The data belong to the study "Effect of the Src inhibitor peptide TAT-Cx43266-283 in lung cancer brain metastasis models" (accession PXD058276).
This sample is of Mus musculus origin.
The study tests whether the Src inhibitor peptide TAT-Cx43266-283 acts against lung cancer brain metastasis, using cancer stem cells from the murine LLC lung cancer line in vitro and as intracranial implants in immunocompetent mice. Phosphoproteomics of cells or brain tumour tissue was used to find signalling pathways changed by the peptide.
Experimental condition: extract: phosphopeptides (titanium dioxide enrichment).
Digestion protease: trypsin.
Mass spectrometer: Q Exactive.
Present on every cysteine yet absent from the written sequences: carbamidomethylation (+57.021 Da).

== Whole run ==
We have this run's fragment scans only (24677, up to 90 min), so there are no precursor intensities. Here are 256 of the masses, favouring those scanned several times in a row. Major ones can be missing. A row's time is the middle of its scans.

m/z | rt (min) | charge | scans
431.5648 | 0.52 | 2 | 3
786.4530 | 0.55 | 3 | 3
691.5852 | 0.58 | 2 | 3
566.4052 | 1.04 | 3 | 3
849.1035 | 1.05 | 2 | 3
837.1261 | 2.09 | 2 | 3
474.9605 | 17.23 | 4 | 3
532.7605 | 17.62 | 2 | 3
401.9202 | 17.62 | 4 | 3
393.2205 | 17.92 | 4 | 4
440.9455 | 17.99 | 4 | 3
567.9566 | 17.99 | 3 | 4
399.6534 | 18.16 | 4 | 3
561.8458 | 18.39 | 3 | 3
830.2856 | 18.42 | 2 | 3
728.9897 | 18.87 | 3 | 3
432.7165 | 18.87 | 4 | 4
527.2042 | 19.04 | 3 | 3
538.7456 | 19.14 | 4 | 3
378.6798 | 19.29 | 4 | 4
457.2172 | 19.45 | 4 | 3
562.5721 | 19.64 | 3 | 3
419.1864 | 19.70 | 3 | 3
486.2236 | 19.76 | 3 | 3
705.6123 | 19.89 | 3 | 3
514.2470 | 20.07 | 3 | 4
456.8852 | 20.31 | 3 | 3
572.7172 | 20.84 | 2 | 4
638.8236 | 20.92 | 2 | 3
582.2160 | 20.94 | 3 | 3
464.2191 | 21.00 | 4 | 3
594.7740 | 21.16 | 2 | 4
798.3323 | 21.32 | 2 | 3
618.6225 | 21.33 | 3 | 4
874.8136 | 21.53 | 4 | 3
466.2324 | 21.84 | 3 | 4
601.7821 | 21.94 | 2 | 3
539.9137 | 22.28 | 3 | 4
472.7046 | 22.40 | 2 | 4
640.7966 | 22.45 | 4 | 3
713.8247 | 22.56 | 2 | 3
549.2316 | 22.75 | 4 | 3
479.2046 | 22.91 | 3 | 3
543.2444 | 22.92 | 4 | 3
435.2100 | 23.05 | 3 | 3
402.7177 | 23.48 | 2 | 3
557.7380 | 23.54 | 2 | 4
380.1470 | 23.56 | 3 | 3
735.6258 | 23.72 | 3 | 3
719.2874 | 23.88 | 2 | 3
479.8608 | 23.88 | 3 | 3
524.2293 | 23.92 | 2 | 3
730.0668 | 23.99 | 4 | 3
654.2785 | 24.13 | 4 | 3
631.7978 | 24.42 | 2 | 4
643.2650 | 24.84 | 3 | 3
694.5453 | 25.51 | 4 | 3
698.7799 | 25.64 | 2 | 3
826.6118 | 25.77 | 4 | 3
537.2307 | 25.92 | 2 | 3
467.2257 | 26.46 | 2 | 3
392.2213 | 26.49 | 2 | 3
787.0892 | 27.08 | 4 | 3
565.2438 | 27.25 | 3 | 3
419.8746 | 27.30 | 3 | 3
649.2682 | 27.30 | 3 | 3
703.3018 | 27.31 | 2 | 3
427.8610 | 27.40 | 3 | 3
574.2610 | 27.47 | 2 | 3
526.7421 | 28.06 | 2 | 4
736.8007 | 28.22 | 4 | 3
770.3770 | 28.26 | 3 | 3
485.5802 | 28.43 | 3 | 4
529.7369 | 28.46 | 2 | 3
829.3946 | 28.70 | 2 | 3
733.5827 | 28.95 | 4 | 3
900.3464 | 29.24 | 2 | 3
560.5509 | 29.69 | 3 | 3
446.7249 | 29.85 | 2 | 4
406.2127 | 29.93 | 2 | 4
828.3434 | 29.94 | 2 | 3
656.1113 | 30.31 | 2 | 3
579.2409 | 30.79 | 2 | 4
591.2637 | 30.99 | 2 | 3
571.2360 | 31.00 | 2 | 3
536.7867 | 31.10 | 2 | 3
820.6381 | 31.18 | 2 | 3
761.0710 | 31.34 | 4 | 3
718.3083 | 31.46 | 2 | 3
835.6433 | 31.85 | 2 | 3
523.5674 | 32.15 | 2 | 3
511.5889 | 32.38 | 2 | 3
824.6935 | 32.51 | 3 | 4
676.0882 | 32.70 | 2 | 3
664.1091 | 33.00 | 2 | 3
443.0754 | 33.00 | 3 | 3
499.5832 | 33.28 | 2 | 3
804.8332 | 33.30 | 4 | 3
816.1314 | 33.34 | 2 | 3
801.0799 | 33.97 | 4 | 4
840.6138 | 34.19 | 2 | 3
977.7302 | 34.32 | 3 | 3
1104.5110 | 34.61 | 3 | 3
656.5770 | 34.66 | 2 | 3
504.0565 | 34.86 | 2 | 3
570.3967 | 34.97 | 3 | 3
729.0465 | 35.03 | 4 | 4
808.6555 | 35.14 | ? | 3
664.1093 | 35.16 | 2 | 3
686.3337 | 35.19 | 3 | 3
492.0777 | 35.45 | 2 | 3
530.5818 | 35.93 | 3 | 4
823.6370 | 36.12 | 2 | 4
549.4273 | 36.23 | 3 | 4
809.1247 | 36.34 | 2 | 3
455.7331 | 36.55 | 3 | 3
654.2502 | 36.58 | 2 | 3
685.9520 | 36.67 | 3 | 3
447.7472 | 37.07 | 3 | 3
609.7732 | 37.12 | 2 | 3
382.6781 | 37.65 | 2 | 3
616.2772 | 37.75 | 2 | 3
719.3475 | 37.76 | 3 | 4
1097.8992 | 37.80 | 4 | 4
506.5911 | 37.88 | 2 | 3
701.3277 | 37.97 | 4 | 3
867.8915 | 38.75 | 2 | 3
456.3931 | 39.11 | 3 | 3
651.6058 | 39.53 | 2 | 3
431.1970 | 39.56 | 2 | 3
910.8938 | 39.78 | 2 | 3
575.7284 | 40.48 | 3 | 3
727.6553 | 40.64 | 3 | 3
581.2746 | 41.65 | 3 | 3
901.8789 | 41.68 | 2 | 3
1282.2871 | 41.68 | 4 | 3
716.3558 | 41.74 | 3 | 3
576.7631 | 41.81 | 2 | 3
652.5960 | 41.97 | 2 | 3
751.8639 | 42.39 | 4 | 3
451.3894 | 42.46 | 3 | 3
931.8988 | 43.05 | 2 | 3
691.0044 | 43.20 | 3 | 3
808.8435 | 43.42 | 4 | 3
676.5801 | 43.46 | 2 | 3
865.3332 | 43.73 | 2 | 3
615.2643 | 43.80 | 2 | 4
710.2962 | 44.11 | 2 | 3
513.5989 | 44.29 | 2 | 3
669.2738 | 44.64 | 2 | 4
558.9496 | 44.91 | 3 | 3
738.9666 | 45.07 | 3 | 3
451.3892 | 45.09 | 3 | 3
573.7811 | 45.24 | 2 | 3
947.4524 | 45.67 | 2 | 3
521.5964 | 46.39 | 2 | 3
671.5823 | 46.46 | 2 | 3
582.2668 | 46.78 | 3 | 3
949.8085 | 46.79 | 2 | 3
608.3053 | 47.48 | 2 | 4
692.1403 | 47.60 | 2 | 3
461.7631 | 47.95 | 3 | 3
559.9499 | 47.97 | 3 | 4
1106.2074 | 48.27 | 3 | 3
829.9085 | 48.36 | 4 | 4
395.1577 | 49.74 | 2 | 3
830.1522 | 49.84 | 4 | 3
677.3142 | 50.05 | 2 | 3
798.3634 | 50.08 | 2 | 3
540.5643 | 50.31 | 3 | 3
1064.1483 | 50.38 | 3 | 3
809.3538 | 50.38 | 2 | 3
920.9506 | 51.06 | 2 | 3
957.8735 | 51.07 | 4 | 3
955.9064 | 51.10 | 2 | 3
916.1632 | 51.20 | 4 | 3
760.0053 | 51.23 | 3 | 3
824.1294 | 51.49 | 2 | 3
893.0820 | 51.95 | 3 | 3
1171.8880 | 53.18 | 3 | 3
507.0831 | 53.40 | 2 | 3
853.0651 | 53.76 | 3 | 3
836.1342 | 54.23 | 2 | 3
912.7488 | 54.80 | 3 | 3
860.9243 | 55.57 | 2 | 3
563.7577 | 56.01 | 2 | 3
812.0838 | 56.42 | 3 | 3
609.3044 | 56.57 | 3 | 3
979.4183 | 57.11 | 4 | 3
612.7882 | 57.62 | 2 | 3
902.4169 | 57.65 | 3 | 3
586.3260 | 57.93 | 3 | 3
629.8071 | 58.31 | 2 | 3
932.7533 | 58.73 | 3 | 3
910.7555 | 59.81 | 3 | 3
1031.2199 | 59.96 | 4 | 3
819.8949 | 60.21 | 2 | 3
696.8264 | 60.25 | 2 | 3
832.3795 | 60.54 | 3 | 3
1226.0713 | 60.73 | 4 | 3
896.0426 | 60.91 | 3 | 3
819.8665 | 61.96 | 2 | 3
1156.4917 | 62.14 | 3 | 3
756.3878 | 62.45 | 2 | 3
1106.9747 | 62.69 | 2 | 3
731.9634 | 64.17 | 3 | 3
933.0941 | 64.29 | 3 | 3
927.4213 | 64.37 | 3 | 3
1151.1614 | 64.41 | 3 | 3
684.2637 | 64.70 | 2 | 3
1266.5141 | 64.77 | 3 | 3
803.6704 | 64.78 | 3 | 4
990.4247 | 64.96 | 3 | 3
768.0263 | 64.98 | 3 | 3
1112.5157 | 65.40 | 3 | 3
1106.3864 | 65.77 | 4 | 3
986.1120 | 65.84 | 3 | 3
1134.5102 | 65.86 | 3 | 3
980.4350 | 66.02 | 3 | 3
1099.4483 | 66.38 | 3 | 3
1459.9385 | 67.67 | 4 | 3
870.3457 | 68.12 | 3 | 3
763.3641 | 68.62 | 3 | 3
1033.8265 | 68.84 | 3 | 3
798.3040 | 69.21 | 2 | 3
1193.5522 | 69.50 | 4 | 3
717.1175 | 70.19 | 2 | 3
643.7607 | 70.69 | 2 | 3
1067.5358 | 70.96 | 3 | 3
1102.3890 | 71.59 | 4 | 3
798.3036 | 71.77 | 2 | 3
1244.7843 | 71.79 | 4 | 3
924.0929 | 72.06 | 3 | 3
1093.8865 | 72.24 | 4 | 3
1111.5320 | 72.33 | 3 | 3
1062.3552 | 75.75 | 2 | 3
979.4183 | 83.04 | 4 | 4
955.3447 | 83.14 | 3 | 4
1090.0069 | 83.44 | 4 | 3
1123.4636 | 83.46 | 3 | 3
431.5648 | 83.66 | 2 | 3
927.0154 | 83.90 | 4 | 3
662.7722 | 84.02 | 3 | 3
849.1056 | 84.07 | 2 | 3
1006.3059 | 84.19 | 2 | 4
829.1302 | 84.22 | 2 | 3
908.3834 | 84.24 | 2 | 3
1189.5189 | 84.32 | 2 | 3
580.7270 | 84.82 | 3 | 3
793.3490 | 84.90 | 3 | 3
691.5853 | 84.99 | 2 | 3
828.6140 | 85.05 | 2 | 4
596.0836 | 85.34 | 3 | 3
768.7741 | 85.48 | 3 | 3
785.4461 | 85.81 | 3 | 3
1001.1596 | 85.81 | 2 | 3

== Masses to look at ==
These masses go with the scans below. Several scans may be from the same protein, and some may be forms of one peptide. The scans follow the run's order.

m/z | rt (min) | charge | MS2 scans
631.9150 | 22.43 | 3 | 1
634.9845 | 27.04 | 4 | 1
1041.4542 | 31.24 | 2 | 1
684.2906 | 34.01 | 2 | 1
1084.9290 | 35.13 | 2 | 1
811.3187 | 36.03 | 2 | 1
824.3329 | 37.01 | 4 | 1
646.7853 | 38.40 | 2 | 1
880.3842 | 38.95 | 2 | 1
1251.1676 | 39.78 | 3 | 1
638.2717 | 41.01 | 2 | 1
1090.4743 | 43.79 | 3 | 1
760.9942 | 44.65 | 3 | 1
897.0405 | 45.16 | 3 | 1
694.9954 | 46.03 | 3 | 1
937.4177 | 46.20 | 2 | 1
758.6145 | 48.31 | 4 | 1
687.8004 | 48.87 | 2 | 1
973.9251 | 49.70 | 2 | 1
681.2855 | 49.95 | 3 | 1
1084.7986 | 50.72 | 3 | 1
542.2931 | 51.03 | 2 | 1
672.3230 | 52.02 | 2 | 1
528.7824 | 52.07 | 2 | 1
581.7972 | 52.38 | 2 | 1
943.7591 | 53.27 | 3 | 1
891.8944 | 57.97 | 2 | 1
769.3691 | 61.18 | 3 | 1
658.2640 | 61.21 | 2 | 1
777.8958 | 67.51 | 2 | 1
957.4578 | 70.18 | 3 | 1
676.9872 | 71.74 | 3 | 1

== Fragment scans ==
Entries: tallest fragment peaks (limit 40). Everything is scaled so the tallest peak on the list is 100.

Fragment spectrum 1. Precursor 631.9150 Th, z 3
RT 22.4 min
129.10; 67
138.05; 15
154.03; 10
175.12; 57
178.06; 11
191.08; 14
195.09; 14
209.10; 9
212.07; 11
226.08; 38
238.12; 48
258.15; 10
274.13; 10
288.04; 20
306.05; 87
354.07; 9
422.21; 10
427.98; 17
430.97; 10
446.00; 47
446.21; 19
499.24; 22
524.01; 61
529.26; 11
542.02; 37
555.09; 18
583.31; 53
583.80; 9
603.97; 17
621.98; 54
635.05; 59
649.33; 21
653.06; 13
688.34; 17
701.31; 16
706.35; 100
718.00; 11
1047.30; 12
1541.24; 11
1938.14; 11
Peaks accounted for:
175.12	y1+
354.07	b3+
422.21	y9++
499.24	y11++
649.33	y7+
688.34	y8-H2O+
706.35	y8+
Best hit: GDT(ph)PGHAT(ph)PGHGGATSSAR
Certainty: probable
Protein: Splicing factor 3B subunit 1 (Sf3b1, Q99NB9)

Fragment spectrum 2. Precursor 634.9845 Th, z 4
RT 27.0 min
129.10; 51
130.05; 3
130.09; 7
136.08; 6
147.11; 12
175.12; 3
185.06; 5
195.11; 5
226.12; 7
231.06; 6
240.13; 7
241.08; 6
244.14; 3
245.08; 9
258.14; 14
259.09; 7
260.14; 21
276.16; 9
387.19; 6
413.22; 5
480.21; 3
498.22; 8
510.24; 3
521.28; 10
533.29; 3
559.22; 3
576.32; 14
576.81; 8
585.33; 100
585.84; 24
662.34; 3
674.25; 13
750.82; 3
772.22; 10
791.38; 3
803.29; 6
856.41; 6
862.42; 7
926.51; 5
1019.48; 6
Peaks accounted for:
129.10	y1-H2O+
130.09	y1-NH3+
136.08	imm(Y)
147.11	y1+
258.14	y2-H2O+
260.14	b2+
276.16	y2+
387.19	int. KEE
413.22	y3+
510.24	y8++
559.22	b5-H3PO4+
674.25	b6-H3PO4+
772.22	b6+
803.29	b7-H3PO4+
856.41	y7+
1019.48	y8+
Best hit: KMS(ph)DDDEDDEEEYGKEEHEK
Certainty: probable
Protein: Transcription elongation factor SPT6 (Supt6h, Q62383)

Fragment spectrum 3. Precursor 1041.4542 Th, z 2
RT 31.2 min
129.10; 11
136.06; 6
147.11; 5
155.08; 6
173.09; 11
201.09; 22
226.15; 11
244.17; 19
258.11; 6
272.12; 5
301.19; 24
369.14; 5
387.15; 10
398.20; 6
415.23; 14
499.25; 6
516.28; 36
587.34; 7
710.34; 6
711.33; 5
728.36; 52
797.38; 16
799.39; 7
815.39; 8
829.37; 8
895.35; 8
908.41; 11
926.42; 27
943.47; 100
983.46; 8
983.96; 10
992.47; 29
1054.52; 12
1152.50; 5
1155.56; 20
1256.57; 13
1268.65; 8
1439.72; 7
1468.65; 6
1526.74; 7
Peaks accounted for:
129.10	y1-H2O+
147.11	y1+
155.08	int. GP
173.09	a2+
201.09	b2+
226.15	y2-H2O+
244.17	y2+
258.11	int. ADA
272.12	b3+
301.19	y3+
369.14	b4-H2O+
387.15	b4+
398.20	y4-NH3+
415.23	y4+
499.25	y5-NH3+
516.28	y5+
710.34	y7-H2O+
711.33	y7-NH3+
728.36	y7+
797.38	y8-H3PO4+
799.39	y16-H3PO4++
829.37	b9+
895.35	y8+
926.42	y9-H3PO4+
992.47	precursor-H3PO4++
1054.52	y10-H3PO4+
1152.50	y10+
1155.56	y11-H3PO4+
1256.57	b13-H3PO4+
1268.65	y12-H3PO4+
1439.72	y14-H3PO4+
1468.65	b15-H3PO4+
1526.74	y15-H3PO4+
Best hit: AEADASGNLTKES(ph)PDTNGPK
Certainty: secure
Protein: A-kinase anchor protein 12 (Akap12, Q9WTQ5)

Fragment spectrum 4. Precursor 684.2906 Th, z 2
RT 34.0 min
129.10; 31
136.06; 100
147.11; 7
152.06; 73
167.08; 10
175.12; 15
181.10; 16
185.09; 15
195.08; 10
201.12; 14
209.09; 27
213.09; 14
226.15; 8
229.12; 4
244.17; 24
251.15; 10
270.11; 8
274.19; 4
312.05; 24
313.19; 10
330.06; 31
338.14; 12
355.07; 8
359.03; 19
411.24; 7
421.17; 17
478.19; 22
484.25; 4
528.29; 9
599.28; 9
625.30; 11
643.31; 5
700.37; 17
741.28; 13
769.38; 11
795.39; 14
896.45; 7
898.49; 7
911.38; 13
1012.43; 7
Peaks accounted for:
129.10	y1-H2O+
147.11	y1+
209.09	b2-H2O+
226.15	y2-H2O+
244.17	y2+
313.19	y3-H3PO4+
338.14	b3-H2O+
528.29	y5-H3PO4+
643.31	y6-H3PO4+
741.28	y6+
911.38	y8+
1012.43	y9+
Best hit: EPETGLDNTS(ph)PK
Certainty: secure
Protein: Cyclin-G-associated kinase (Gak, Q99KY4)

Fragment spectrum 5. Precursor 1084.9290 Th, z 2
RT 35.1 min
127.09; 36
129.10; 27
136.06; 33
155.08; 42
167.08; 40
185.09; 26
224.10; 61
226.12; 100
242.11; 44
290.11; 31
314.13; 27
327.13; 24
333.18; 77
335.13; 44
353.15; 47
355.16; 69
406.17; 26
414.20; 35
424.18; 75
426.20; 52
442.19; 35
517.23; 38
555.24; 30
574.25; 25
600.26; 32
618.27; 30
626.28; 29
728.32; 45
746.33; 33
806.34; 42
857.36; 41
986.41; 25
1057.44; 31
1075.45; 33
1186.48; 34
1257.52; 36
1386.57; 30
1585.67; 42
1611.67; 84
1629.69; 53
Peaks accounted for:
127.09	a2+
129.10	y1-H2O+
155.08	b2+
224.10	b3-H2O+
242.11	b3+
314.13	int. PSE
333.18	y3+
353.15	b4-H2O+
355.16	int. PQE
414.20	a5+
424.18	b5-H2O+
426.20	int. EAPQ
442.19	b5+
517.23	y5-H3PO4+
555.24	int. PQEAE
618.27	y6-H3PO4+
626.28	int. PQEAEA
746.33	y8-H3PO4+
1075.45	y11-H3PO4+
1629.69	y16-H3PO4+
Best hit: GPSEAPQEAEAEEGATS(ph)DGEK
Certainty: favoured
Next best: GPSEAPQEAEAEEGAT(ph)SDGEK (outside chance)
Protein: A-kinase anchor protein 12 (Akap12, Q9WTQ5)

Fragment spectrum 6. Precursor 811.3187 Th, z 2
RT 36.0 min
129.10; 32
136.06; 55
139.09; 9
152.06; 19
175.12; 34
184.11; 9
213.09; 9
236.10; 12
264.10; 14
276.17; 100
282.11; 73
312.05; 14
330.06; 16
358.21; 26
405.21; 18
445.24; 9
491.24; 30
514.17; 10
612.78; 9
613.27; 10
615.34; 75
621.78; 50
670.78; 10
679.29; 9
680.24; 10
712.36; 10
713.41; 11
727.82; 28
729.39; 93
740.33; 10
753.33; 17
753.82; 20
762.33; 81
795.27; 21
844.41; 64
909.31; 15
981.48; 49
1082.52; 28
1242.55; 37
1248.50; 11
Peaks accounted for:
175.12	y1+
213.09	int. PD
276.17	y2+
282.11	b3-H3PO4+
405.21	y3+
491.24	y8++
514.17	int. DCTH
612.78	y10-H2O++
613.27	y10-NH3++
615.34	y5+
621.78	y10++
670.78	y11-NH3++
679.29	y11++
680.24	b6-H3PO4+
712.36	y6-NH3+
727.82	y12++
729.39	y6+
762.33	precursor-H3PO4++
795.27	b7-H3PO4+
844.41	y7+
909.31	b8-H3PO4+
981.48	y8+
1082.52	y9+
1242.55	y10+
1248.50	b11-H3PO4+
Best hit: S(ph)PDCTHDNPLETR
Certainty: secure
Protein: Sodium/potassium-transporting ATPase subunit alpha-3 (Atp1a3, Q6PIC6)

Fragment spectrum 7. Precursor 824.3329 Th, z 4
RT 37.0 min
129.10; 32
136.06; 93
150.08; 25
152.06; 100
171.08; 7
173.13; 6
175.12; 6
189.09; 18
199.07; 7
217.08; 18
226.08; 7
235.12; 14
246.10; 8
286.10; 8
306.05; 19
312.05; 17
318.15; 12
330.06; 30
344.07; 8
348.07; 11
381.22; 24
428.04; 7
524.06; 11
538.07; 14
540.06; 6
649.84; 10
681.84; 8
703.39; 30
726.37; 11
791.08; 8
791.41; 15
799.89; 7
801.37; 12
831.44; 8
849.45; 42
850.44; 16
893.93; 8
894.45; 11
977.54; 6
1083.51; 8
Peaks accounted for:
129.10	y1-H2O+
189.09	a2+
199.07	b2-H2O+
217.08	b2+
286.10	b3-H3PO4+
381.22	y3+
649.84	y11++
799.89	y14++
831.44	y7-H2O+
849.45	y7+
893.93	y16++
977.54	y8+
Best hit: SES(ph)CSEDKCETDSTNADSSFKPEELPHK
Certainty: uncertain
Next best: SESCS(ph)EDKCETDSTNADSSFKPEELPHK (outside chance); SESCSEDKCET(ph)DSTNADSSFKPEELPHK (outside chance)
Protein: Biorientation of chromosomes in cell division protein 1-like 1 (Bod1l, E9Q6J5), if the peptide is right

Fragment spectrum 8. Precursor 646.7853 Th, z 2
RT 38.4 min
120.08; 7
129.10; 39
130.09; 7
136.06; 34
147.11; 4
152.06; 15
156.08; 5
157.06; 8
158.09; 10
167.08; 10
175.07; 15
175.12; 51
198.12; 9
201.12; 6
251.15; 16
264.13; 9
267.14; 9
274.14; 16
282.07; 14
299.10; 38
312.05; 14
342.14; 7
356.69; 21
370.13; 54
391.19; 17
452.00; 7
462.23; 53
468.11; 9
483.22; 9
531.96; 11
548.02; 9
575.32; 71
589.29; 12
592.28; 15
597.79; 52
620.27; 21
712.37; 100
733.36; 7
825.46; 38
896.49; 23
Peaks accounted for:
158.09	y1-NH3+
175.12	y1+
251.15	int. LH
299.10	b3-H3PO4+
356.69	y6++
370.13	b4-H3PO4+
391.19	y3+
462.23	y4+
468.11	b4+
483.22	b5-H3PO4+
575.32	y5+
597.79	precursor-H3PO4++
620.27	b6-H3PO4+
712.37	y6+
733.36	b7-H3PO4+
825.46	y7+
896.49	y8+
Best hit: S(ph)DNALHLASER
Certainty: secure
Protein: Prickle-like protein 2 (Prickle2, Q80Y24)

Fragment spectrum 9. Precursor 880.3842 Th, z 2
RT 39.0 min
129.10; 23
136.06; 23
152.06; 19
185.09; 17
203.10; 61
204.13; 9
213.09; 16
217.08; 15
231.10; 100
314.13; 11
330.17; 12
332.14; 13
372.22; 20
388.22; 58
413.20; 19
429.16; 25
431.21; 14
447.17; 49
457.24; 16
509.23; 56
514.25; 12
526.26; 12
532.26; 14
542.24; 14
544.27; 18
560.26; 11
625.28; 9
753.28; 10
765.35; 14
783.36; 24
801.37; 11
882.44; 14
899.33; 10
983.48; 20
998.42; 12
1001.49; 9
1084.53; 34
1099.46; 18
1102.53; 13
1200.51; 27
Peaks accounted for:
129.10	y1-H2O+
185.09	int. PS
203.10	a2+
204.13	y2+
213.09	b2-H2O+
217.08	int. TD
231.10	b2+
314.13	b3-H2O+
330.17	int. TDI
332.14	b3+
388.22	y4+
429.16	b4-H2O+
431.21	int. TDIT
447.17	b4+
457.24	y5-H3PO4+
532.26	a5+
542.24	b5-H2O+
544.27	y6-H3PO4+
560.26	b5+
753.28	y7-NH3+
801.37	y8-H3PO4+
998.42	y9+
1001.49	y10-H3PO4+
1099.46	y10+
1102.53	y11-H3PO4+
1200.51	y11+
Best hit: TETDITTVEQSS(ph)PSGK
Certainty: probable
Protein: Biorientation of chromosomes in cell division protein 1-like 1 (Bod1l, E9Q6J5)

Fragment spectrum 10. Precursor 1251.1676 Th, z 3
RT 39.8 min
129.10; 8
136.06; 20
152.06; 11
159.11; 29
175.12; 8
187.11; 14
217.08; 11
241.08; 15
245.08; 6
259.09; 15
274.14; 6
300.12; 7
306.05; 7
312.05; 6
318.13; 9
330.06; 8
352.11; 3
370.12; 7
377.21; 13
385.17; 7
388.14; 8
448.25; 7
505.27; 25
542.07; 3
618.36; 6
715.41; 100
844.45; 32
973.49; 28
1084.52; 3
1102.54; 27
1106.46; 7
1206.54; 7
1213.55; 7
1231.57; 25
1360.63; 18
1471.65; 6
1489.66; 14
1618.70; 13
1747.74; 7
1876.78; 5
Peaks accounted for:
159.11	a2+
175.12	y1+
187.11	b2+
217.08	int. SE
241.08	int. EE-H2O
245.08	int. ED
259.09	int. EE
274.14	b3+
300.12	int. SET-H2O
318.13	int. SET
370.12	int. EEE-H2O
377.21	y3+
385.17	b4-H2O+
388.14	int. EEE
448.25	y4+
505.27	y5+
618.36	y6+
715.41	y7+
844.45	y8+
973.49	y9+
1084.52	y10-H2O+
1102.54	y10+
1206.54	b11+
1231.57	y11+
1360.63	y12+
1471.65	y13-H2O+
1489.66	y13+
1618.70	y14+
1747.74	y15+
1876.78	y16+
Best hit: SVSETSEDKKDEES(ph)DEEEEEEEEEEPLGATTR
Certainty: probable
Next best: SVSETS(ph)EDKKDEESDEEEEEEEEEEPLGATTR (outside chance)
Protein: Biorientation of chromosomes in cell division protein 1-like 1 (Bod1l, E9Q6J5)

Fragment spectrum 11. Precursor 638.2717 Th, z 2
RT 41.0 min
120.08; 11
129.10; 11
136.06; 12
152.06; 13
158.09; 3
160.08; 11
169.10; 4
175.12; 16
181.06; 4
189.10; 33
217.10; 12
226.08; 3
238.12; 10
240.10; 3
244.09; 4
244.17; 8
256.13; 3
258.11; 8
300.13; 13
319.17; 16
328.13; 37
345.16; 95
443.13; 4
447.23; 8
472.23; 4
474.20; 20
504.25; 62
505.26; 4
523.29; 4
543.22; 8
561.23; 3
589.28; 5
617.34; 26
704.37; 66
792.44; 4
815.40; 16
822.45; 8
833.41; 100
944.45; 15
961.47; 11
Peaks accounted for:
120.08	imm(F)
158.09	y1-NH3+
175.12	y1+
217.10	b2-H3PO4+
240.10	int. QE-H2O
258.11	int. QE
319.17	y3+
345.16	b3-H3PO4+
443.13	b3+
447.23	y4+
472.23	y9-H2O++
474.20	b4-H3PO4+
504.25	y5+
561.23	b5-H3PO4+
589.28	precursor-H3PO4++
617.34	y6+
704.37	y7+
815.40	y8-H2O+
833.41	y8+
944.45	y9-NH3+
961.47	y9+
Best hit: S(ph)FQESLGQGSR
Certainty: secure
Protein: Prickle-like protein 2 (Prickle2, Q80Y24)

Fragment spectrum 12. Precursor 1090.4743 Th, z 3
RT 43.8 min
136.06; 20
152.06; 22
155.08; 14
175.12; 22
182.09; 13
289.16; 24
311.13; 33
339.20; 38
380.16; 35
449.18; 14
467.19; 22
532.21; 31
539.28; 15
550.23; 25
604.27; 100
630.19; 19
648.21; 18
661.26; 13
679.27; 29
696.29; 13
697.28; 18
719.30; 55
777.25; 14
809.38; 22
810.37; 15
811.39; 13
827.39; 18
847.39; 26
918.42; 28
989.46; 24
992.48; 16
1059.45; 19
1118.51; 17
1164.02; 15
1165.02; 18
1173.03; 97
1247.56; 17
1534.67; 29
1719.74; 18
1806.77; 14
Peaks accounted for:
175.12	y1+
182.09	b2-H2O+
289.16	y2+
311.13	b3-NH3+
339.20	int. PLQ
539.28	int. PLQAE
604.27	y5+
719.30	y6+
827.39	b8-H3PO4+
847.39	y7+
918.42	y8+
989.46	y9+
1059.45	y20-NH3++
1118.51	y10+
1164.02	y22-H2O++
1173.03	y22++
1247.56	y11+
1534.67	y14+
1719.74	y16+
1806.77	y17+
Best hit: QAQSS(ph)TEIPLQAESGQGTEEEAAKDGEENR
Certainty: uncertain
Next best: QAQS(ph)STEIPLQAESGQGTEEEAAKDGEENR (outside chance); QAQSST(ph)EIPLQAESGQGTEEEAAKDGEENR (outside chance)
Protein: A-kinase anchor protein 12 (Akap12, Q9WTQ5)

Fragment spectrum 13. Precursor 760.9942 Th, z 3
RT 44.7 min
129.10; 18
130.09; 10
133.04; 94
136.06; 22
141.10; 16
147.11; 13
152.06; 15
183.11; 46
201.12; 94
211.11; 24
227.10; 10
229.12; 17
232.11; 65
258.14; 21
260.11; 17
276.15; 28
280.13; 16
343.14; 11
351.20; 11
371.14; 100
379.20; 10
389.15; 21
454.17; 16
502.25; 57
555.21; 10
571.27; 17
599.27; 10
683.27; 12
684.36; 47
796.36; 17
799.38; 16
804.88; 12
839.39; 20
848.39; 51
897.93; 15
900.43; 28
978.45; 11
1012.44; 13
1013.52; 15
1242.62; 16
Peaks accounted for:
129.10	y1-H2O+
130.09	y1-NH3+
133.04	imm(C(cam))
147.11	y1+
201.12	a2+
211.11	b2-H2O+
227.10	int. PE
229.12	b2+
232.11	int. VC-CO
258.14	y2-H2O+
260.11	int. VC
276.15	y2+
371.14	b3-H2O+
389.15	b3+
502.25	y4+
571.27	y5-H3PO4+
684.36	y6-H3PO4+
799.38	y7-H3PO4+
804.88	y15-H3PO4++
848.39	y16-H3PO4++
897.93	y17-H3PO4++
900.43	y8-H3PO4+
1013.52	y9-H3PO4+
1242.62	y11-H3PO4+
Best hit: EVCVSGGDHTQLTDLS(ph)PEEK
Certainty: secure
Protein: A-kinase anchor protein 12 (Akap12, Q9WTQ5)

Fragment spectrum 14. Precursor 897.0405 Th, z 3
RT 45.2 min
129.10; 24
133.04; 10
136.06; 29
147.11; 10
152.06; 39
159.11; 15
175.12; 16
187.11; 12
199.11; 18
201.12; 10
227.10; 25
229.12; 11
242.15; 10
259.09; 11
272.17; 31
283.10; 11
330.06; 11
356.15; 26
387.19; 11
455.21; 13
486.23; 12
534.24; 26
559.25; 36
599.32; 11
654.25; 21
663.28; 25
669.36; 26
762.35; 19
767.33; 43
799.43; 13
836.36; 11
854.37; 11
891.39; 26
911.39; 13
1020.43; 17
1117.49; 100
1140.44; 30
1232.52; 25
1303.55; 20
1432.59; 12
Peaks accounted for:
129.10	y1-H2O+
133.04	imm(C(cam))
147.11	y1+
159.11	int. SV-CO
187.11	int. SV
199.11	int. PE-CO
201.12	int. LS
227.10	int. PE
229.12	int. VE
259.09	int. EE
283.10	b5-H2O++
356.15	int. PEE
387.19	y3-H2O+
455.21	int. PEEV
534.24	y4+
559.25	y9++
654.25	b6+
663.28	y5+
669.36	b7-H3PO4+
762.35	y6+
767.33	b7+
836.36	b8-H2O+
854.37	b8+
891.39	y7+
911.39	b9+
1020.43	y8+
1117.49	y9+
1140.44	b11-H2O+
1232.52	y10+
1303.55	y11+
1432.59	y12+
Best hit: KGS(ph)TEALSGCSVEADPEEVEEEEK
Certainty: favoured
Next best: KGST(ph)EALSGCSVEADPEEVEEEEK (outside chance)
Protein: Biorientation of chromosomes in cell division protein 1-like 1 (Bod1l, E9Q6J5)

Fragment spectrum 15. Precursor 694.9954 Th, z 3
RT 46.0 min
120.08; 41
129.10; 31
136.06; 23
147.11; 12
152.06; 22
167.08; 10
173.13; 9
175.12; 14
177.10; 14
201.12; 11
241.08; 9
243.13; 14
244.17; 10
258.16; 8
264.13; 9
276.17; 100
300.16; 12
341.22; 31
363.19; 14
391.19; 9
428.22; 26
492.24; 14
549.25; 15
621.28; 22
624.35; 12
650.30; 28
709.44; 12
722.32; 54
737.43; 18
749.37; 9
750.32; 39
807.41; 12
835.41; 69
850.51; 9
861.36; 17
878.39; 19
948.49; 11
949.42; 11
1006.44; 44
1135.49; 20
Peaks accounted for:
175.12	y1+
243.13	int. LE
258.16	b2+
276.17	y2+
300.16	int. LEG
391.19	y3+
428.22	b4-H3PO4+
492.24	y4+
621.28	y5+
624.35	b6-H3PO4+
722.32	b6+
737.43	b7-H3PO4+
750.32	y6+
807.41	a7+
835.41	b7+
850.51	b8-H3PO4+
861.36	y7-NH3+
878.39	y7+
948.49	b8+
949.42	y8+
1006.44	y9+
1135.49	y10+
Best hit: RTST(ph)PVILEGAQEETDTR
Certainty: uncertain
Next best: RTS(ph)TPVILEGAQEETDTR (uncertain)
Protein: Biorientation of chromosomes in cell division protein 1-like 1 (Bod1l, E9Q6J5)

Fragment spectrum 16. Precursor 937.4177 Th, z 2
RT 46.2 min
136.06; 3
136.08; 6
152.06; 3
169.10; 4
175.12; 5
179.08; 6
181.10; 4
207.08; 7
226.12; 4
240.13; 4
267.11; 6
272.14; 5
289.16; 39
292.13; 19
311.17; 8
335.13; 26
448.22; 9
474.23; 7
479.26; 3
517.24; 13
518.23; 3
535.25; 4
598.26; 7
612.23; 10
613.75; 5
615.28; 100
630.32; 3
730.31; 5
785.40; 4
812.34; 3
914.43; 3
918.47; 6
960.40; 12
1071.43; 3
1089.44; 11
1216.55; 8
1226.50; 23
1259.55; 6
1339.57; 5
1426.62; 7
Peaks accounted for:
136.08	imm(Y)
175.12	y1+
179.08	a1+
207.08	b1+
267.11	int. HE
272.14	y2-NH3+
289.16	y2+
335.13	b2+
448.22	b3+
517.24	b4-H2O+
518.23	y4+
535.25	b4+
598.26	y5-NH3+
613.75	y10++
615.28	y5+
630.32	b5-H2O+
730.31	y6+
785.40	b6+
914.43	b7+
960.40	y8+
1071.43	y9-H2O+
1089.44	y9+
1226.50	y10+
1259.55	b10+
1339.57	y11+
1426.62	y12+
Best hit: (carb)-YQLSIHETEDPNDNR
Certainty: probable
Protein: Sodium/potassium-transporting ATPase subunit alpha-3 (Atp1a3, Q6PIC6)

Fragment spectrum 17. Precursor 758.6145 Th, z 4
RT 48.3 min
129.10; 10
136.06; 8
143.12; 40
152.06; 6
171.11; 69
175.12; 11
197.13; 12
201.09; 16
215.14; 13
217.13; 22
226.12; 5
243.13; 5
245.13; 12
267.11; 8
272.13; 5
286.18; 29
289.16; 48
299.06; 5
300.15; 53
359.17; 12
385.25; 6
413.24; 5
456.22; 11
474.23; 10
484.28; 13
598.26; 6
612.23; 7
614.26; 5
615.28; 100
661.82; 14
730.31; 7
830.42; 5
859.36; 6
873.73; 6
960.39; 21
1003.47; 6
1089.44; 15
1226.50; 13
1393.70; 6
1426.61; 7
Compared with scan 16, the neutral mass is about 1157.61 Da heavier. Shared peaks include that scan's y1+, y2+, y5+, y6+, y8+, y9+, y10+ and y12+.
Peaks accounted for:
143.12	a2+
171.11	b2+
175.12	y1+
201.09	int. AE
215.14	int. EI-CO
217.13	int. PF-CO
243.13	int. EI
245.13	int. PF
267.11	int. HE
272.13	y2-NH3+
289.16	y2+
300.15	b3+
359.17	int. PFN
385.25	a4+
413.24	b4+
598.26	y5-NH3+
615.28	y5+
730.31	y6+
859.36	y7+
873.73	y22+++
960.39	y8+
1089.44	y9+
1226.50	y10+
1426.61	y12+
Best hit: VAEIPFNSTNKYQLSIHETEDPNDNR
Certainty: probable
Protein: Sodium/potassium-transporting ATPase subunit alpha-3 (Atp1a3, Q6PIC6)

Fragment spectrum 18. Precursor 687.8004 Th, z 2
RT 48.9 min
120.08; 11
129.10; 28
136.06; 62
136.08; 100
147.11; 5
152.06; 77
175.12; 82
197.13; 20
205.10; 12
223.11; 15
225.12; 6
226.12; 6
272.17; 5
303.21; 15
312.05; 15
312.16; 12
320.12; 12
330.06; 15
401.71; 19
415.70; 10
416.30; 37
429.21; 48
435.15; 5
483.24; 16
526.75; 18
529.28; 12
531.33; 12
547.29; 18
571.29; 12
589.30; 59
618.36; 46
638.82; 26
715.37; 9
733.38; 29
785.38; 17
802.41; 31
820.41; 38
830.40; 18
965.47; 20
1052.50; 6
Peaks accounted for:
136.08	imm(Y)
175.12	y1+
197.13	a2+
225.12	b2+
303.21	y2+
312.16	b3+
401.71	y7-H3PO4++
416.30	y3+
483.24	y8-H3PO4++
526.75	y9-H3PO4++
531.33	y4+
618.36	y5+
638.82	precursor-H3PO4++
715.37	y6-H2O+
733.38	y6+
802.41	y7-H3PO4+
965.47	y8-H3PO4+
1052.50	y9-H3PO4+
Best hit: (pyro)-QLSYS(ph)DSDLKR
Certainty: secure
Protein: Protein tyrosine phosphatase domain-containing protein 1 (Ptpdc1, Q6NZK8)

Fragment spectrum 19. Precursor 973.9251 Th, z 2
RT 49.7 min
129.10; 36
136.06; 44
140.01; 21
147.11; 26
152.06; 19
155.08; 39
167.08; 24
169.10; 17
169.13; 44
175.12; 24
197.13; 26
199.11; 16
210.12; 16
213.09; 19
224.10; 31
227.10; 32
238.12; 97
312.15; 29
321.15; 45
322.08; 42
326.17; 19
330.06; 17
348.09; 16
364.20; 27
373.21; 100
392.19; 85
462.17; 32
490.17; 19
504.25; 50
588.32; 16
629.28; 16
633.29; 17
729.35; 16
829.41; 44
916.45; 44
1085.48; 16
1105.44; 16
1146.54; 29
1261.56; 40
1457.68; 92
Peaks accounted for:
129.10	y1-H2O+
147.11	y1+
155.08	b2+
169.10	int. PA
169.13	int. PV-CO
197.13	int. PV
199.11	int. PE-CO
224.10	b3-H3PO4+
227.10	int. PE
312.15	int. PVD
321.15	b4-H3PO4+
322.08	b3+
326.17	int. PVE
373.21	y3+
392.19	b5-H3PO4+
462.17	a5+
490.17	b5+
504.25	y4+
588.32	b7-H3PO4+
629.28	int. PVDTES
633.29	y5+
729.35	y13++
829.41	y7+
916.45	y8+
1146.54	y10+
1261.56	y11+
1457.68	y13+
Best hit: GPS(ph)PAPVDTESPVEMPEK
Certainty: secure
Protein: Telomere length regulation protein TEL2 homolog (Telo2, Q9DC40)

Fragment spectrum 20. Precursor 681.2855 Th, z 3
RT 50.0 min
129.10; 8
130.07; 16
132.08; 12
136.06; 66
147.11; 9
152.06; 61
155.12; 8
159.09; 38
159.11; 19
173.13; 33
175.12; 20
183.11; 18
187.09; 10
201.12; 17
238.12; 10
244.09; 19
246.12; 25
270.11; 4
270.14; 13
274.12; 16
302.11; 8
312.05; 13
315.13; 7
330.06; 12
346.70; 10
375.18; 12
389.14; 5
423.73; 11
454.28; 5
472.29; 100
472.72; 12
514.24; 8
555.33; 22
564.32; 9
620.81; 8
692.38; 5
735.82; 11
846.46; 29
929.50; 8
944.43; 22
Peaks accounted for:
159.09	imm(W)
173.13	a2+
175.12	y1+
183.11	b2-H2O+
201.12	b2+
244.09	int. DQ
246.12	int. SW-CO
270.14	b3-H2O+
274.12	int. SW
302.11	int. WD
315.13	int. DQA
346.70	y6-H3PO4++
389.14	int. SWD
423.73	y8-H3PO4++
454.28	y4-H2O+
472.29	y4+
472.72	y8++
514.24	y9-H3PO4++
555.33	y5-H3PO4+
692.38	y6-H3PO4+
735.82	y13-H3PO4++
846.46	y8-H3PO4+
944.43	y8+
Best hit: LSSWDQAET(ph)PGHT(ph)PSLR
Certainty: probable
Protein: Splicing factor 3B subunit 1 (Sf3b1, Q99NB9)

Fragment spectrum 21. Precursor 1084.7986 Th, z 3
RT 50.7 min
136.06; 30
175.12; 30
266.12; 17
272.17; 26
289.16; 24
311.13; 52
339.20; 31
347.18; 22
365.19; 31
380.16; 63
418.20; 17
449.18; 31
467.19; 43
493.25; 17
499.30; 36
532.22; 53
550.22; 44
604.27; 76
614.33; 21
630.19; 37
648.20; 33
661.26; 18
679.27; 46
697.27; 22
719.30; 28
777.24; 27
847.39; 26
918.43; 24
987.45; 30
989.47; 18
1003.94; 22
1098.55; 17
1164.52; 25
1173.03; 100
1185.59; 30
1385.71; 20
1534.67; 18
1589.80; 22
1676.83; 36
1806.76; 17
Peaks accounted for:
175.12	y1+
289.16	y2+
311.13	b3+
339.20	int. PLQ
380.16	b4-H3PO4+
418.20	y3+
467.19	b5-H3PO4+
604.27	y5+
648.20	b6-H2O+
697.27	b7-H3PO4+
719.30	y6+
777.24	b7-H2O+
847.39	y7+
918.43	y8+
989.47	y9+
1003.94	y19++
1164.52	y22-NH3++
1173.03	y22++
1534.67	y14+
1806.76	y17+
Best hit: (pyro)-QAQS(ph)STEIPLQAESGQGTEEEAAKDGEENR
Certainty: probable
Next best: (pyro)-QAQSS(ph)TEIPLQAESGQGTEEEAAKDGEENR (outside chance)
Protein: A-kinase anchor protein 12 (Akap12, Q9WTQ5)

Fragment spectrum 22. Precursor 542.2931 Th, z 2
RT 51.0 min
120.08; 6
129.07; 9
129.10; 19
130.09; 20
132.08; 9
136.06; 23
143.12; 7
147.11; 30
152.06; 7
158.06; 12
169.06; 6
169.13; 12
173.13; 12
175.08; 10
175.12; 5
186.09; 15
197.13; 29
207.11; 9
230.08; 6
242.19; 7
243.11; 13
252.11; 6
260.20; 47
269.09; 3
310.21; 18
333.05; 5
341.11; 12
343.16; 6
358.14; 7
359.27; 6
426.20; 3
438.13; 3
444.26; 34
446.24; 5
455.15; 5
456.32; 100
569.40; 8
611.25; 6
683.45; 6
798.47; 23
Peaks accounted for:
129.10	y1-H2O+
130.09	y1-NH3+
147.11	y1+
158.06	b2+
169.13	int. PV-CO
186.09	int. GQ
197.13	int. PV
230.08	int. DN
242.19	y2-H2O+
260.20	y2+
269.09	b3-NH3+
310.21	int. IPV
343.16	int. DNI
358.14	int. QDN
359.27	y3+
456.32	y4+
569.40	y5+
611.25	b6-NH3+
683.45	y6+
798.47	y7+
Best hit: (carb)-GGQDNIPVLK
Certainty: favoured
Protein: Sodium/potassium-transporting ATPase subunit alpha-3 (Atp1a3, Q6PIC6), if the peptide is right

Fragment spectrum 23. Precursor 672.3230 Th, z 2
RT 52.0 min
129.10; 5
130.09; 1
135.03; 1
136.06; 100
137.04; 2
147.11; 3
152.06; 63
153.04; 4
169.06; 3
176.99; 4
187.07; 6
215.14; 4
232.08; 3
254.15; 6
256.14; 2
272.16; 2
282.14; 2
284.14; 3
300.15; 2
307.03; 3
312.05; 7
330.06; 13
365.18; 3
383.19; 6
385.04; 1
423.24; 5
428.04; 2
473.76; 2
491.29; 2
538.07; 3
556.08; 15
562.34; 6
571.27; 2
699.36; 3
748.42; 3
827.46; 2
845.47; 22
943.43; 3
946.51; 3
Peaks accounted for:
129.10	y1-H2O+
130.09	y1-NH3+
147.11	y1+
169.06	b2-H2O+
187.07	b2+
272.16	a3+
282.14	b3-H2O+
300.15	b3+
383.19	b4-H2O+
423.24	y7-H3PO4++
473.76	y8-H3PO4++
491.29	y4-H3PO4+
562.34	y5-H3PO4+
571.27	y4-H2O+
748.42	y6-H3PO4+
845.47	y7-H3PO4+
943.43	y7+
946.51	y8-H3PO4+
Best hit: EGITPWAS(ph)FKK
Certainty: secure
Protein: A-kinase anchor protein 12 (Akap12, Q9WTQ5)

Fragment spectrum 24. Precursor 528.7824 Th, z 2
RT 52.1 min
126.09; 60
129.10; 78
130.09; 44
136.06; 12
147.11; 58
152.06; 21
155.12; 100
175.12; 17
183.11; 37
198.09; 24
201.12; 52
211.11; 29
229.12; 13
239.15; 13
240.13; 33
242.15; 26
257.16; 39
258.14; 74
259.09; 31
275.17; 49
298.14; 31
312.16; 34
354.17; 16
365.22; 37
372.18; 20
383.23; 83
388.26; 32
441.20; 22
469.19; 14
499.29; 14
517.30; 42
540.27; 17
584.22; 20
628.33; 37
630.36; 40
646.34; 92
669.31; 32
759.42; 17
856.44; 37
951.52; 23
Peaks accounted for:
129.10	y1-H2O+
130.09	y1-NH3+
147.11	y1+
257.16	y2-H2O+
258.14	y2-NH3+
275.17	y2+
312.16	b3+
388.26	y3+
499.29	y4-H2O+
517.30	y4+
540.27	b5+
669.31	b6+
Best hit: (pyro)-QSLIDELQK
Certainty: secure
Protein: Centrosomal protein of 290 kDa (Cep290, Q6A078)

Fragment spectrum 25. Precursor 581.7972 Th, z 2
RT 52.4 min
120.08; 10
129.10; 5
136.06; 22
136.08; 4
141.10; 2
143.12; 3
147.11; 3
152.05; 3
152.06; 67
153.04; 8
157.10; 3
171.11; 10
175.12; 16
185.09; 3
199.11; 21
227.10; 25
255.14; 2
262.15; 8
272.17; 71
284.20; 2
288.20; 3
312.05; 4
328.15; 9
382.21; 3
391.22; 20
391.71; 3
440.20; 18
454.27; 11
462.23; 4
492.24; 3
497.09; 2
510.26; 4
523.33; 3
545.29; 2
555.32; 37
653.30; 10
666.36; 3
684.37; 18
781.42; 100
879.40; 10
Peaks accounted for:
143.12	a2+
171.11	b2+
175.12	y1+
199.11	int. PE-CO
227.10	int. PE
255.14	y2-NH3+
272.17	y2+
284.20	b3+
328.15	int. PET
391.22	y7-H3PO4++
440.20	y7++
454.27	y4-H3PO4+
555.32	y5-H3PO4+
653.30	y5+
684.37	y6-H3PO4+
781.42	y7-H3PO4+
879.40	y7+
Best hit: LGIPETIS(ph)PR
Certainty: secure
Protein: Biorientation of chromosomes in cell division protein 1-like 1 (Bod1l, E9Q6J5)

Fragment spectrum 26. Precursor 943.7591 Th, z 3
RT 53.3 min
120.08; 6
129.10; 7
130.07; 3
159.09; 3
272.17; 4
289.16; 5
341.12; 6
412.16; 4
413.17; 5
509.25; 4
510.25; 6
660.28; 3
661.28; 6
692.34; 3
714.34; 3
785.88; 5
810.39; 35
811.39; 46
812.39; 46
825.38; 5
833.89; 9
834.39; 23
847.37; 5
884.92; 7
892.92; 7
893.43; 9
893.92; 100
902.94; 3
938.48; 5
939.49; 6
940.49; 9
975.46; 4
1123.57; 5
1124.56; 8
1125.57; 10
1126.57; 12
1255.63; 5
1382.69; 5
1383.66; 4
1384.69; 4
Peaks accounted for: nothing assigned
Best hit: no peptide assigned

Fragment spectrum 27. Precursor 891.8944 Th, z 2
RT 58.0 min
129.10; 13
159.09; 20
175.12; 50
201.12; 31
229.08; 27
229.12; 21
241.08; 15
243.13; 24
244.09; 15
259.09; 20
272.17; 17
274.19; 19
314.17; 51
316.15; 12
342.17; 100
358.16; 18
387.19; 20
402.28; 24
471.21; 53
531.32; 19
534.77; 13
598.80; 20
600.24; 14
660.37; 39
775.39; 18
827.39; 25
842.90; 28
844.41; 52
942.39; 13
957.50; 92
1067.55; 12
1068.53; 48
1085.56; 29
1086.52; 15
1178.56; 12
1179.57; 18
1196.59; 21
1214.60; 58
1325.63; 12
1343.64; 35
Peaks accounted for:
175.12	y1+
201.12	int. DL-CO
229.08	b2+
229.12	int. DL
241.08	int. EE-H2O
243.13	int. LE
259.09	int. EE
274.19	y2+
314.17	a3+
342.17	b3+
358.16	int. DLE
387.19	int. EEK
402.28	y3+
471.21	b4+
531.32	y4+
600.24	b5+
660.37	y5+
775.39	y6+
842.90	precursor-H3PO4++
844.41	y7-H3PO4+
942.39	y7+
957.50	y8-H3PO4+
1085.56	y9-H3PO4+
1214.60	y10-H3PO4+
1343.64	y11-H3PO4+
Best hit: (ac)-ADLEEQLS(ph)DEEKVR
Certainty: secure
Protein: F-actin-capping protein subunit alpha-2 (Capza2, P47754)

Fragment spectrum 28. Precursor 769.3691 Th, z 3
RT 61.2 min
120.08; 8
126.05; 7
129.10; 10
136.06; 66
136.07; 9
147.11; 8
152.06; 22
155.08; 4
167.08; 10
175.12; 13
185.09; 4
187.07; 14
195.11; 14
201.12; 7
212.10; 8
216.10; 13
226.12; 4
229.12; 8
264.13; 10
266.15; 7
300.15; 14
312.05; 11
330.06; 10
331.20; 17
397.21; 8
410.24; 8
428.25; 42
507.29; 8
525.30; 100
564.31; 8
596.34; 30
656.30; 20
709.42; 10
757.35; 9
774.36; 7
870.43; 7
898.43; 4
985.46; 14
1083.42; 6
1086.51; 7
Peaks accounted for:
129.10	y1-H2O+
136.07	imm(Y)
147.11	y1+
167.08	int. PS-H2O
185.09	int. PS
187.07	int. GE
195.11	int. PP
201.12	int. LD-CO
212.10	b3-H3PO4+
216.10	int. SQ
229.12	int. LD
266.15	int. APP
300.15	int. LGE
331.20	y3+
410.24	y4-H2O+
428.25	y4+
507.29	y5-H2O+
525.30	y5+
596.34	y6+
656.30	b7-H3PO4+
709.42	y7+
757.35	b8-H3PO4+
870.43	b9-H3PO4+
985.46	b10-H3PO4+
Best hit: AAS(ph)PPSYTLDLGESQLAPPPSK
Certainty: favoured
Next best: AASPPS(ph)YTLDLGESQLAPPPSK (outside chance); AASPPSYTLDLGES(ph)QLAPPPSK (outside chance)
Protein: Striatin-interacting proteins 2 (Strip2, Q8C9H6)

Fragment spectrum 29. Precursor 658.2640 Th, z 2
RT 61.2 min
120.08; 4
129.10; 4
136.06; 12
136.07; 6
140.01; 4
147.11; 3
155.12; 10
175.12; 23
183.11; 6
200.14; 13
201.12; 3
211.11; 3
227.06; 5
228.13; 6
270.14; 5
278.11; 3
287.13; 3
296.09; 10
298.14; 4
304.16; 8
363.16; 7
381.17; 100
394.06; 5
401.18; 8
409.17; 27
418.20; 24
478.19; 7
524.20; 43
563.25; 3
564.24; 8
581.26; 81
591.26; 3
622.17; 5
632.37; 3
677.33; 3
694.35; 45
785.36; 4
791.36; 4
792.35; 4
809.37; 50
Peaks accounted for:
136.07	imm(Y)
175.12	y1+
227.06	b2+
278.11	int. YN
287.13	y2-NH3+
296.09	b3-H3PO4+
304.16	y2+
394.06	b3+
401.18	y3-NH3+
409.17	b4-H3PO4+
418.20	y3+
524.20	b5-H3PO4+
563.25	y4-H2O+
564.24	y4-NH3+
581.26	y4+
622.17	b5+
694.35	y5+
791.36	y6-H2O+
792.35	y6-NH3+
809.37	y6+
Best hit: (pyro)-QDS(ph)LDIYNER
Certainty: secure
Protein: Striatin-interacting proteins 2 (Strip2, Q8C9H6)

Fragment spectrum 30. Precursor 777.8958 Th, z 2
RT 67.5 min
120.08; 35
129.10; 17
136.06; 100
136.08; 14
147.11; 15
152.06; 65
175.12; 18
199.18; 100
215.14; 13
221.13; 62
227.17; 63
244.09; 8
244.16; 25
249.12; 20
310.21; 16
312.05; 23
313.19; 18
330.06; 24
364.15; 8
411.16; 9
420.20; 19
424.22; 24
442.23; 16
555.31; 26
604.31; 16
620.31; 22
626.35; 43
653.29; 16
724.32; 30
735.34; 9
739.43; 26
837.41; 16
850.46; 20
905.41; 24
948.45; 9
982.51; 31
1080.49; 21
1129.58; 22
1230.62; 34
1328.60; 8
Peaks accounted for:
120.08	imm(F)
129.10	y1-H2O+
147.11	y1+
199.18	a2+
215.14	int. LT
221.13	int. TF-CO
227.17	b2+
244.09	int. DQ
244.16	y2+
249.12	int. TF
310.21	b3-H2O+
313.19	y3-H3PO4+
364.15	int. TFD
411.16	y3+
442.23	y4-H3PO4+
555.31	y5-H3PO4+
626.35	y6-H3PO4+
653.29	y5+
724.32	y6+
739.43	y7-H3PO4+
837.41	y7+
948.45	y8-NH3+
982.51	y9-H3PO4+
1080.49	y9+
1129.58	y10-H3PO4+
1230.62	y11-H3PO4+
1328.60	y11+
Best hit: ILTFDQLALES(ph)PK
Certainty: secure
Protein: Large ribosomal subunit protein eL18 (Rpl18, P35980)

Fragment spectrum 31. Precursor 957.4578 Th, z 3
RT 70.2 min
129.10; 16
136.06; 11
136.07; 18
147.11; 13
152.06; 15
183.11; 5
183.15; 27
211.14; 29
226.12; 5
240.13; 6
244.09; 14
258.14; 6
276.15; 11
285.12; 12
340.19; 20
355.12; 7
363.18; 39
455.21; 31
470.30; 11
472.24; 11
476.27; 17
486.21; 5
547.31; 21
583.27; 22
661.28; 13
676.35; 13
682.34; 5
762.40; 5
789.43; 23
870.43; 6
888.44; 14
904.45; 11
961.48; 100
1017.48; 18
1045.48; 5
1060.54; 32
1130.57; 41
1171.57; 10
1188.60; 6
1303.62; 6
Peaks accounted for:
129.10	y1-H2O+
136.07	imm(Y)
147.11	y1+
183.11	b2-H3PO4+
183.15	int. LP-CO
211.14	int. LP
244.09	int. DQ
258.14	y2-H2O+
276.15	y2+
340.19	int. ELP
363.18	y3+
455.21	int. PLED
470.30	int. KVEL
472.24	y9-H2O++
476.27	y4+
486.21	int. LEDQ
547.31	y5+
583.27	int. PLEDQ
661.28	b6-H3PO4+
676.35	y6+
682.34	int. PLEDQV
789.43	y7+
888.44	b8-H3PO4+
904.45	y8+
961.48	y9+
1017.48	b9-H3PO4+
1060.54	y10+
1130.57	b10-H3PO4+
1171.57	y11-NH3+
1188.60	y11+
1303.62	y12+
Best hit: LS(ph)ADYEKVELPLEDQVGDLEALSEK
Certainty: secure
Protein: A-kinase anchor protein 12 (Akap12, Q9WTQ5)

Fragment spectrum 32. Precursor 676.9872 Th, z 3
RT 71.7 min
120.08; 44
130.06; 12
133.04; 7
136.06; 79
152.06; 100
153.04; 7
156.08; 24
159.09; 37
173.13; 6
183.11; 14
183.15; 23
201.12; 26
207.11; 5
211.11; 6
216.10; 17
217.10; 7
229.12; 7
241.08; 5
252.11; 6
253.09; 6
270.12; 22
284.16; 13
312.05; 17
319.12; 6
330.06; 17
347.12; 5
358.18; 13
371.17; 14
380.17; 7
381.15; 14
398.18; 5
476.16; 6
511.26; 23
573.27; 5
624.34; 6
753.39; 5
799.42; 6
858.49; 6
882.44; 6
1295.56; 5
Peaks accounted for:
120.08	imm(F)
133.04	imm(C(cam))
156.08	y1+
159.09	imm(W)
201.12	a2+
211.11	b2-H2O+
229.12	b2+
252.11	y2-H2O+
253.09	y2-NH3+
270.12	y2+
358.18	b3-H2O+
371.17	int. PIC
380.17	y3-H2O+
381.15	y3-NH3+
398.18	y3+
476.16	int. CWE
511.26	y4+
573.27	b5-H2O+
624.34	y5+
753.39	y6+
882.44	y7+
Best hit: EVFSQPICWEELLQNH
Certainty: secure
Protein: Striatin-interacting proteins 2 (Strip2, Q8C9H6)

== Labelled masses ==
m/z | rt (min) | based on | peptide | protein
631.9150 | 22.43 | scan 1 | GDT(ph)PGHAT(ph)PGHGGATSSAR | Sf3b1
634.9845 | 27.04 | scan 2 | KMS(ph)DDDEDDEEEYGKEEHEK | Supt6h
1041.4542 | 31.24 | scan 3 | AEADASGNLTKES(ph)PDTNGPK | Akap12
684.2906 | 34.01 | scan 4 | EPETGLDNTS(ph)PK | Gak
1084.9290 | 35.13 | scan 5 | GPSEAPQEAEAEEGATS(ph)DGEK (site uncertain) | Akap12
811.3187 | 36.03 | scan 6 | S(ph)PDCTHDNPLETR | Atp1a3
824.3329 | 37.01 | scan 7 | SES(ph)CSEDKCETDSTNADSSFKPEELPHK (only a guess) | Bod1l, if the peptide is right
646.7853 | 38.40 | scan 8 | S(ph)DNALHLASER | Prickle2
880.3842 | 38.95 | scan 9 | TETDITTVEQSS(ph)PSGK | Bod1l
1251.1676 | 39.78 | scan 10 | SVSETSEDKKDEES(ph)DEEEEEEEEEEPLGATTR (site uncertain) | Bod1l
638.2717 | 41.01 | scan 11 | S(ph)FQESLGQGSR | Prickle2
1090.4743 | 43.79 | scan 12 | QAQSS(ph)TEIPLQAESGQGTEEEAAKDGEENR (site uncertain) | Akap12
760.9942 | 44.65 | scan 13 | EVCVSGGDHTQLTDLS(ph)PEEK | Akap12
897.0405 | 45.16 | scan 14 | KGS(ph)TEALSGCSVEADPEEVEEEEK (site uncertain) | Bod1l
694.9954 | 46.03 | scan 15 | RTST(ph)PVILEGAQEETDTR (site uncertain) | Bod1l
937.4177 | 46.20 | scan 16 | (carb)-YQLSIHETEDPNDNR | Atp1a3
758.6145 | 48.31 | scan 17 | VAEIPFNSTNKYQLSIHETEDPNDNR | Atp1a3
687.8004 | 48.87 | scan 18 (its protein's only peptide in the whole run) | (pyro)-QLSYS(ph)DSDLKR | Ptpdc1 (rests on one peptide)
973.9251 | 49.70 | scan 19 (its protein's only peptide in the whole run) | GPS(ph)PAPVDTESPVEMPEK | Telo2 (rests on one peptide)
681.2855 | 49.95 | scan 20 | LSSWDQAET(ph)PGHT(ph)PSLR | Sf3b1
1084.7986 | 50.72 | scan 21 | (pyro)-QAQS(ph)STEIPLQAESGQGTEEEAAKDGEENR (site uncertain) | Akap12
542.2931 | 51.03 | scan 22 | (carb)-GGQDNIPVLK (uncertain) | Atp1a3, if the peptide is right
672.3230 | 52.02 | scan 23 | EGITPWAS(ph)FKK | Akap12
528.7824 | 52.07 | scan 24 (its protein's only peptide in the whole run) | (pyro)-QSLIDELQK | Cep290 (rests on one peptide)
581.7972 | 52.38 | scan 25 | LGIPETIS(ph)PR | Bod1l
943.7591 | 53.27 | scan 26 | unlabelled | -
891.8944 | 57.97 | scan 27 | (ac)-ADLEEQLS(ph)DEEKVR | Capza2
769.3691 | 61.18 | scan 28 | AAS(ph)PPSYTLDLGESQLAPPPSK (site uncertain) | Strip2
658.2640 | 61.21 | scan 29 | (pyro)-QDS(ph)LDIYNER | Strip2
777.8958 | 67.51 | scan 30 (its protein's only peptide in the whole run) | ILTFDQLALES(ph)PK | Rpl18 (rests on one peptide)
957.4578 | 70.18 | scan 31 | LS(ph)ADYEKVELPLEDQVGDLEALSEK | Akap12
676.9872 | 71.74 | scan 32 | EVFSQPICWEELLQNH | Strip2

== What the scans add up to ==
- Scans 1 and 20: 2 peptides of Splicing factor 3B subunit 1 (Sf3b1, Q99NB9). These scans cover residues 215-231 and 271-289 of its 1304 residues.
- Scans 3, 5, 12, 13, 21, 23 and 31: 6 peptides of A-kinase anchor protein 12 (Akap12, Q9WTQ5). These scans cover residues 231-260, 349-373, 452-471, 568-588, 591-601 and 1633-1652 of its 1684 residues.
- Scans 6, 16 and 17: 3 peptides of Sodium/potassium-transporting ATPase subunit alpha-3 (Atp1a3, Q6PIC6). These scans cover residues 218-230 and 467-492 of its 1013 residues. Scan 22 may belong here too.
- Scans 8 and 11: 2 peptides of Prickle-like protein 2 (Prickle2, Q80Y24). These scans cover residues 696-706 and 732-742 of its 845 residues.
- Scans 9, 10, 14, 15 and 25: 5 peptides of Biorientation of chromosomes in cell division protein 1-like 1 (Bod1l, E9Q6J5). These scans cover residues 654-671, 2679-2702, 2830-2845, 2907-2938 and 2961-2970 of its 3032 residues. Scan 7 may belong here too.
- Scans 28, 29 and 32: 3 peptides of Striatin-interacting proteins 2 (Strip2, Q8C9H6). These scans cover residues 326-347, 362-371 and 829-844 of its 844 residues.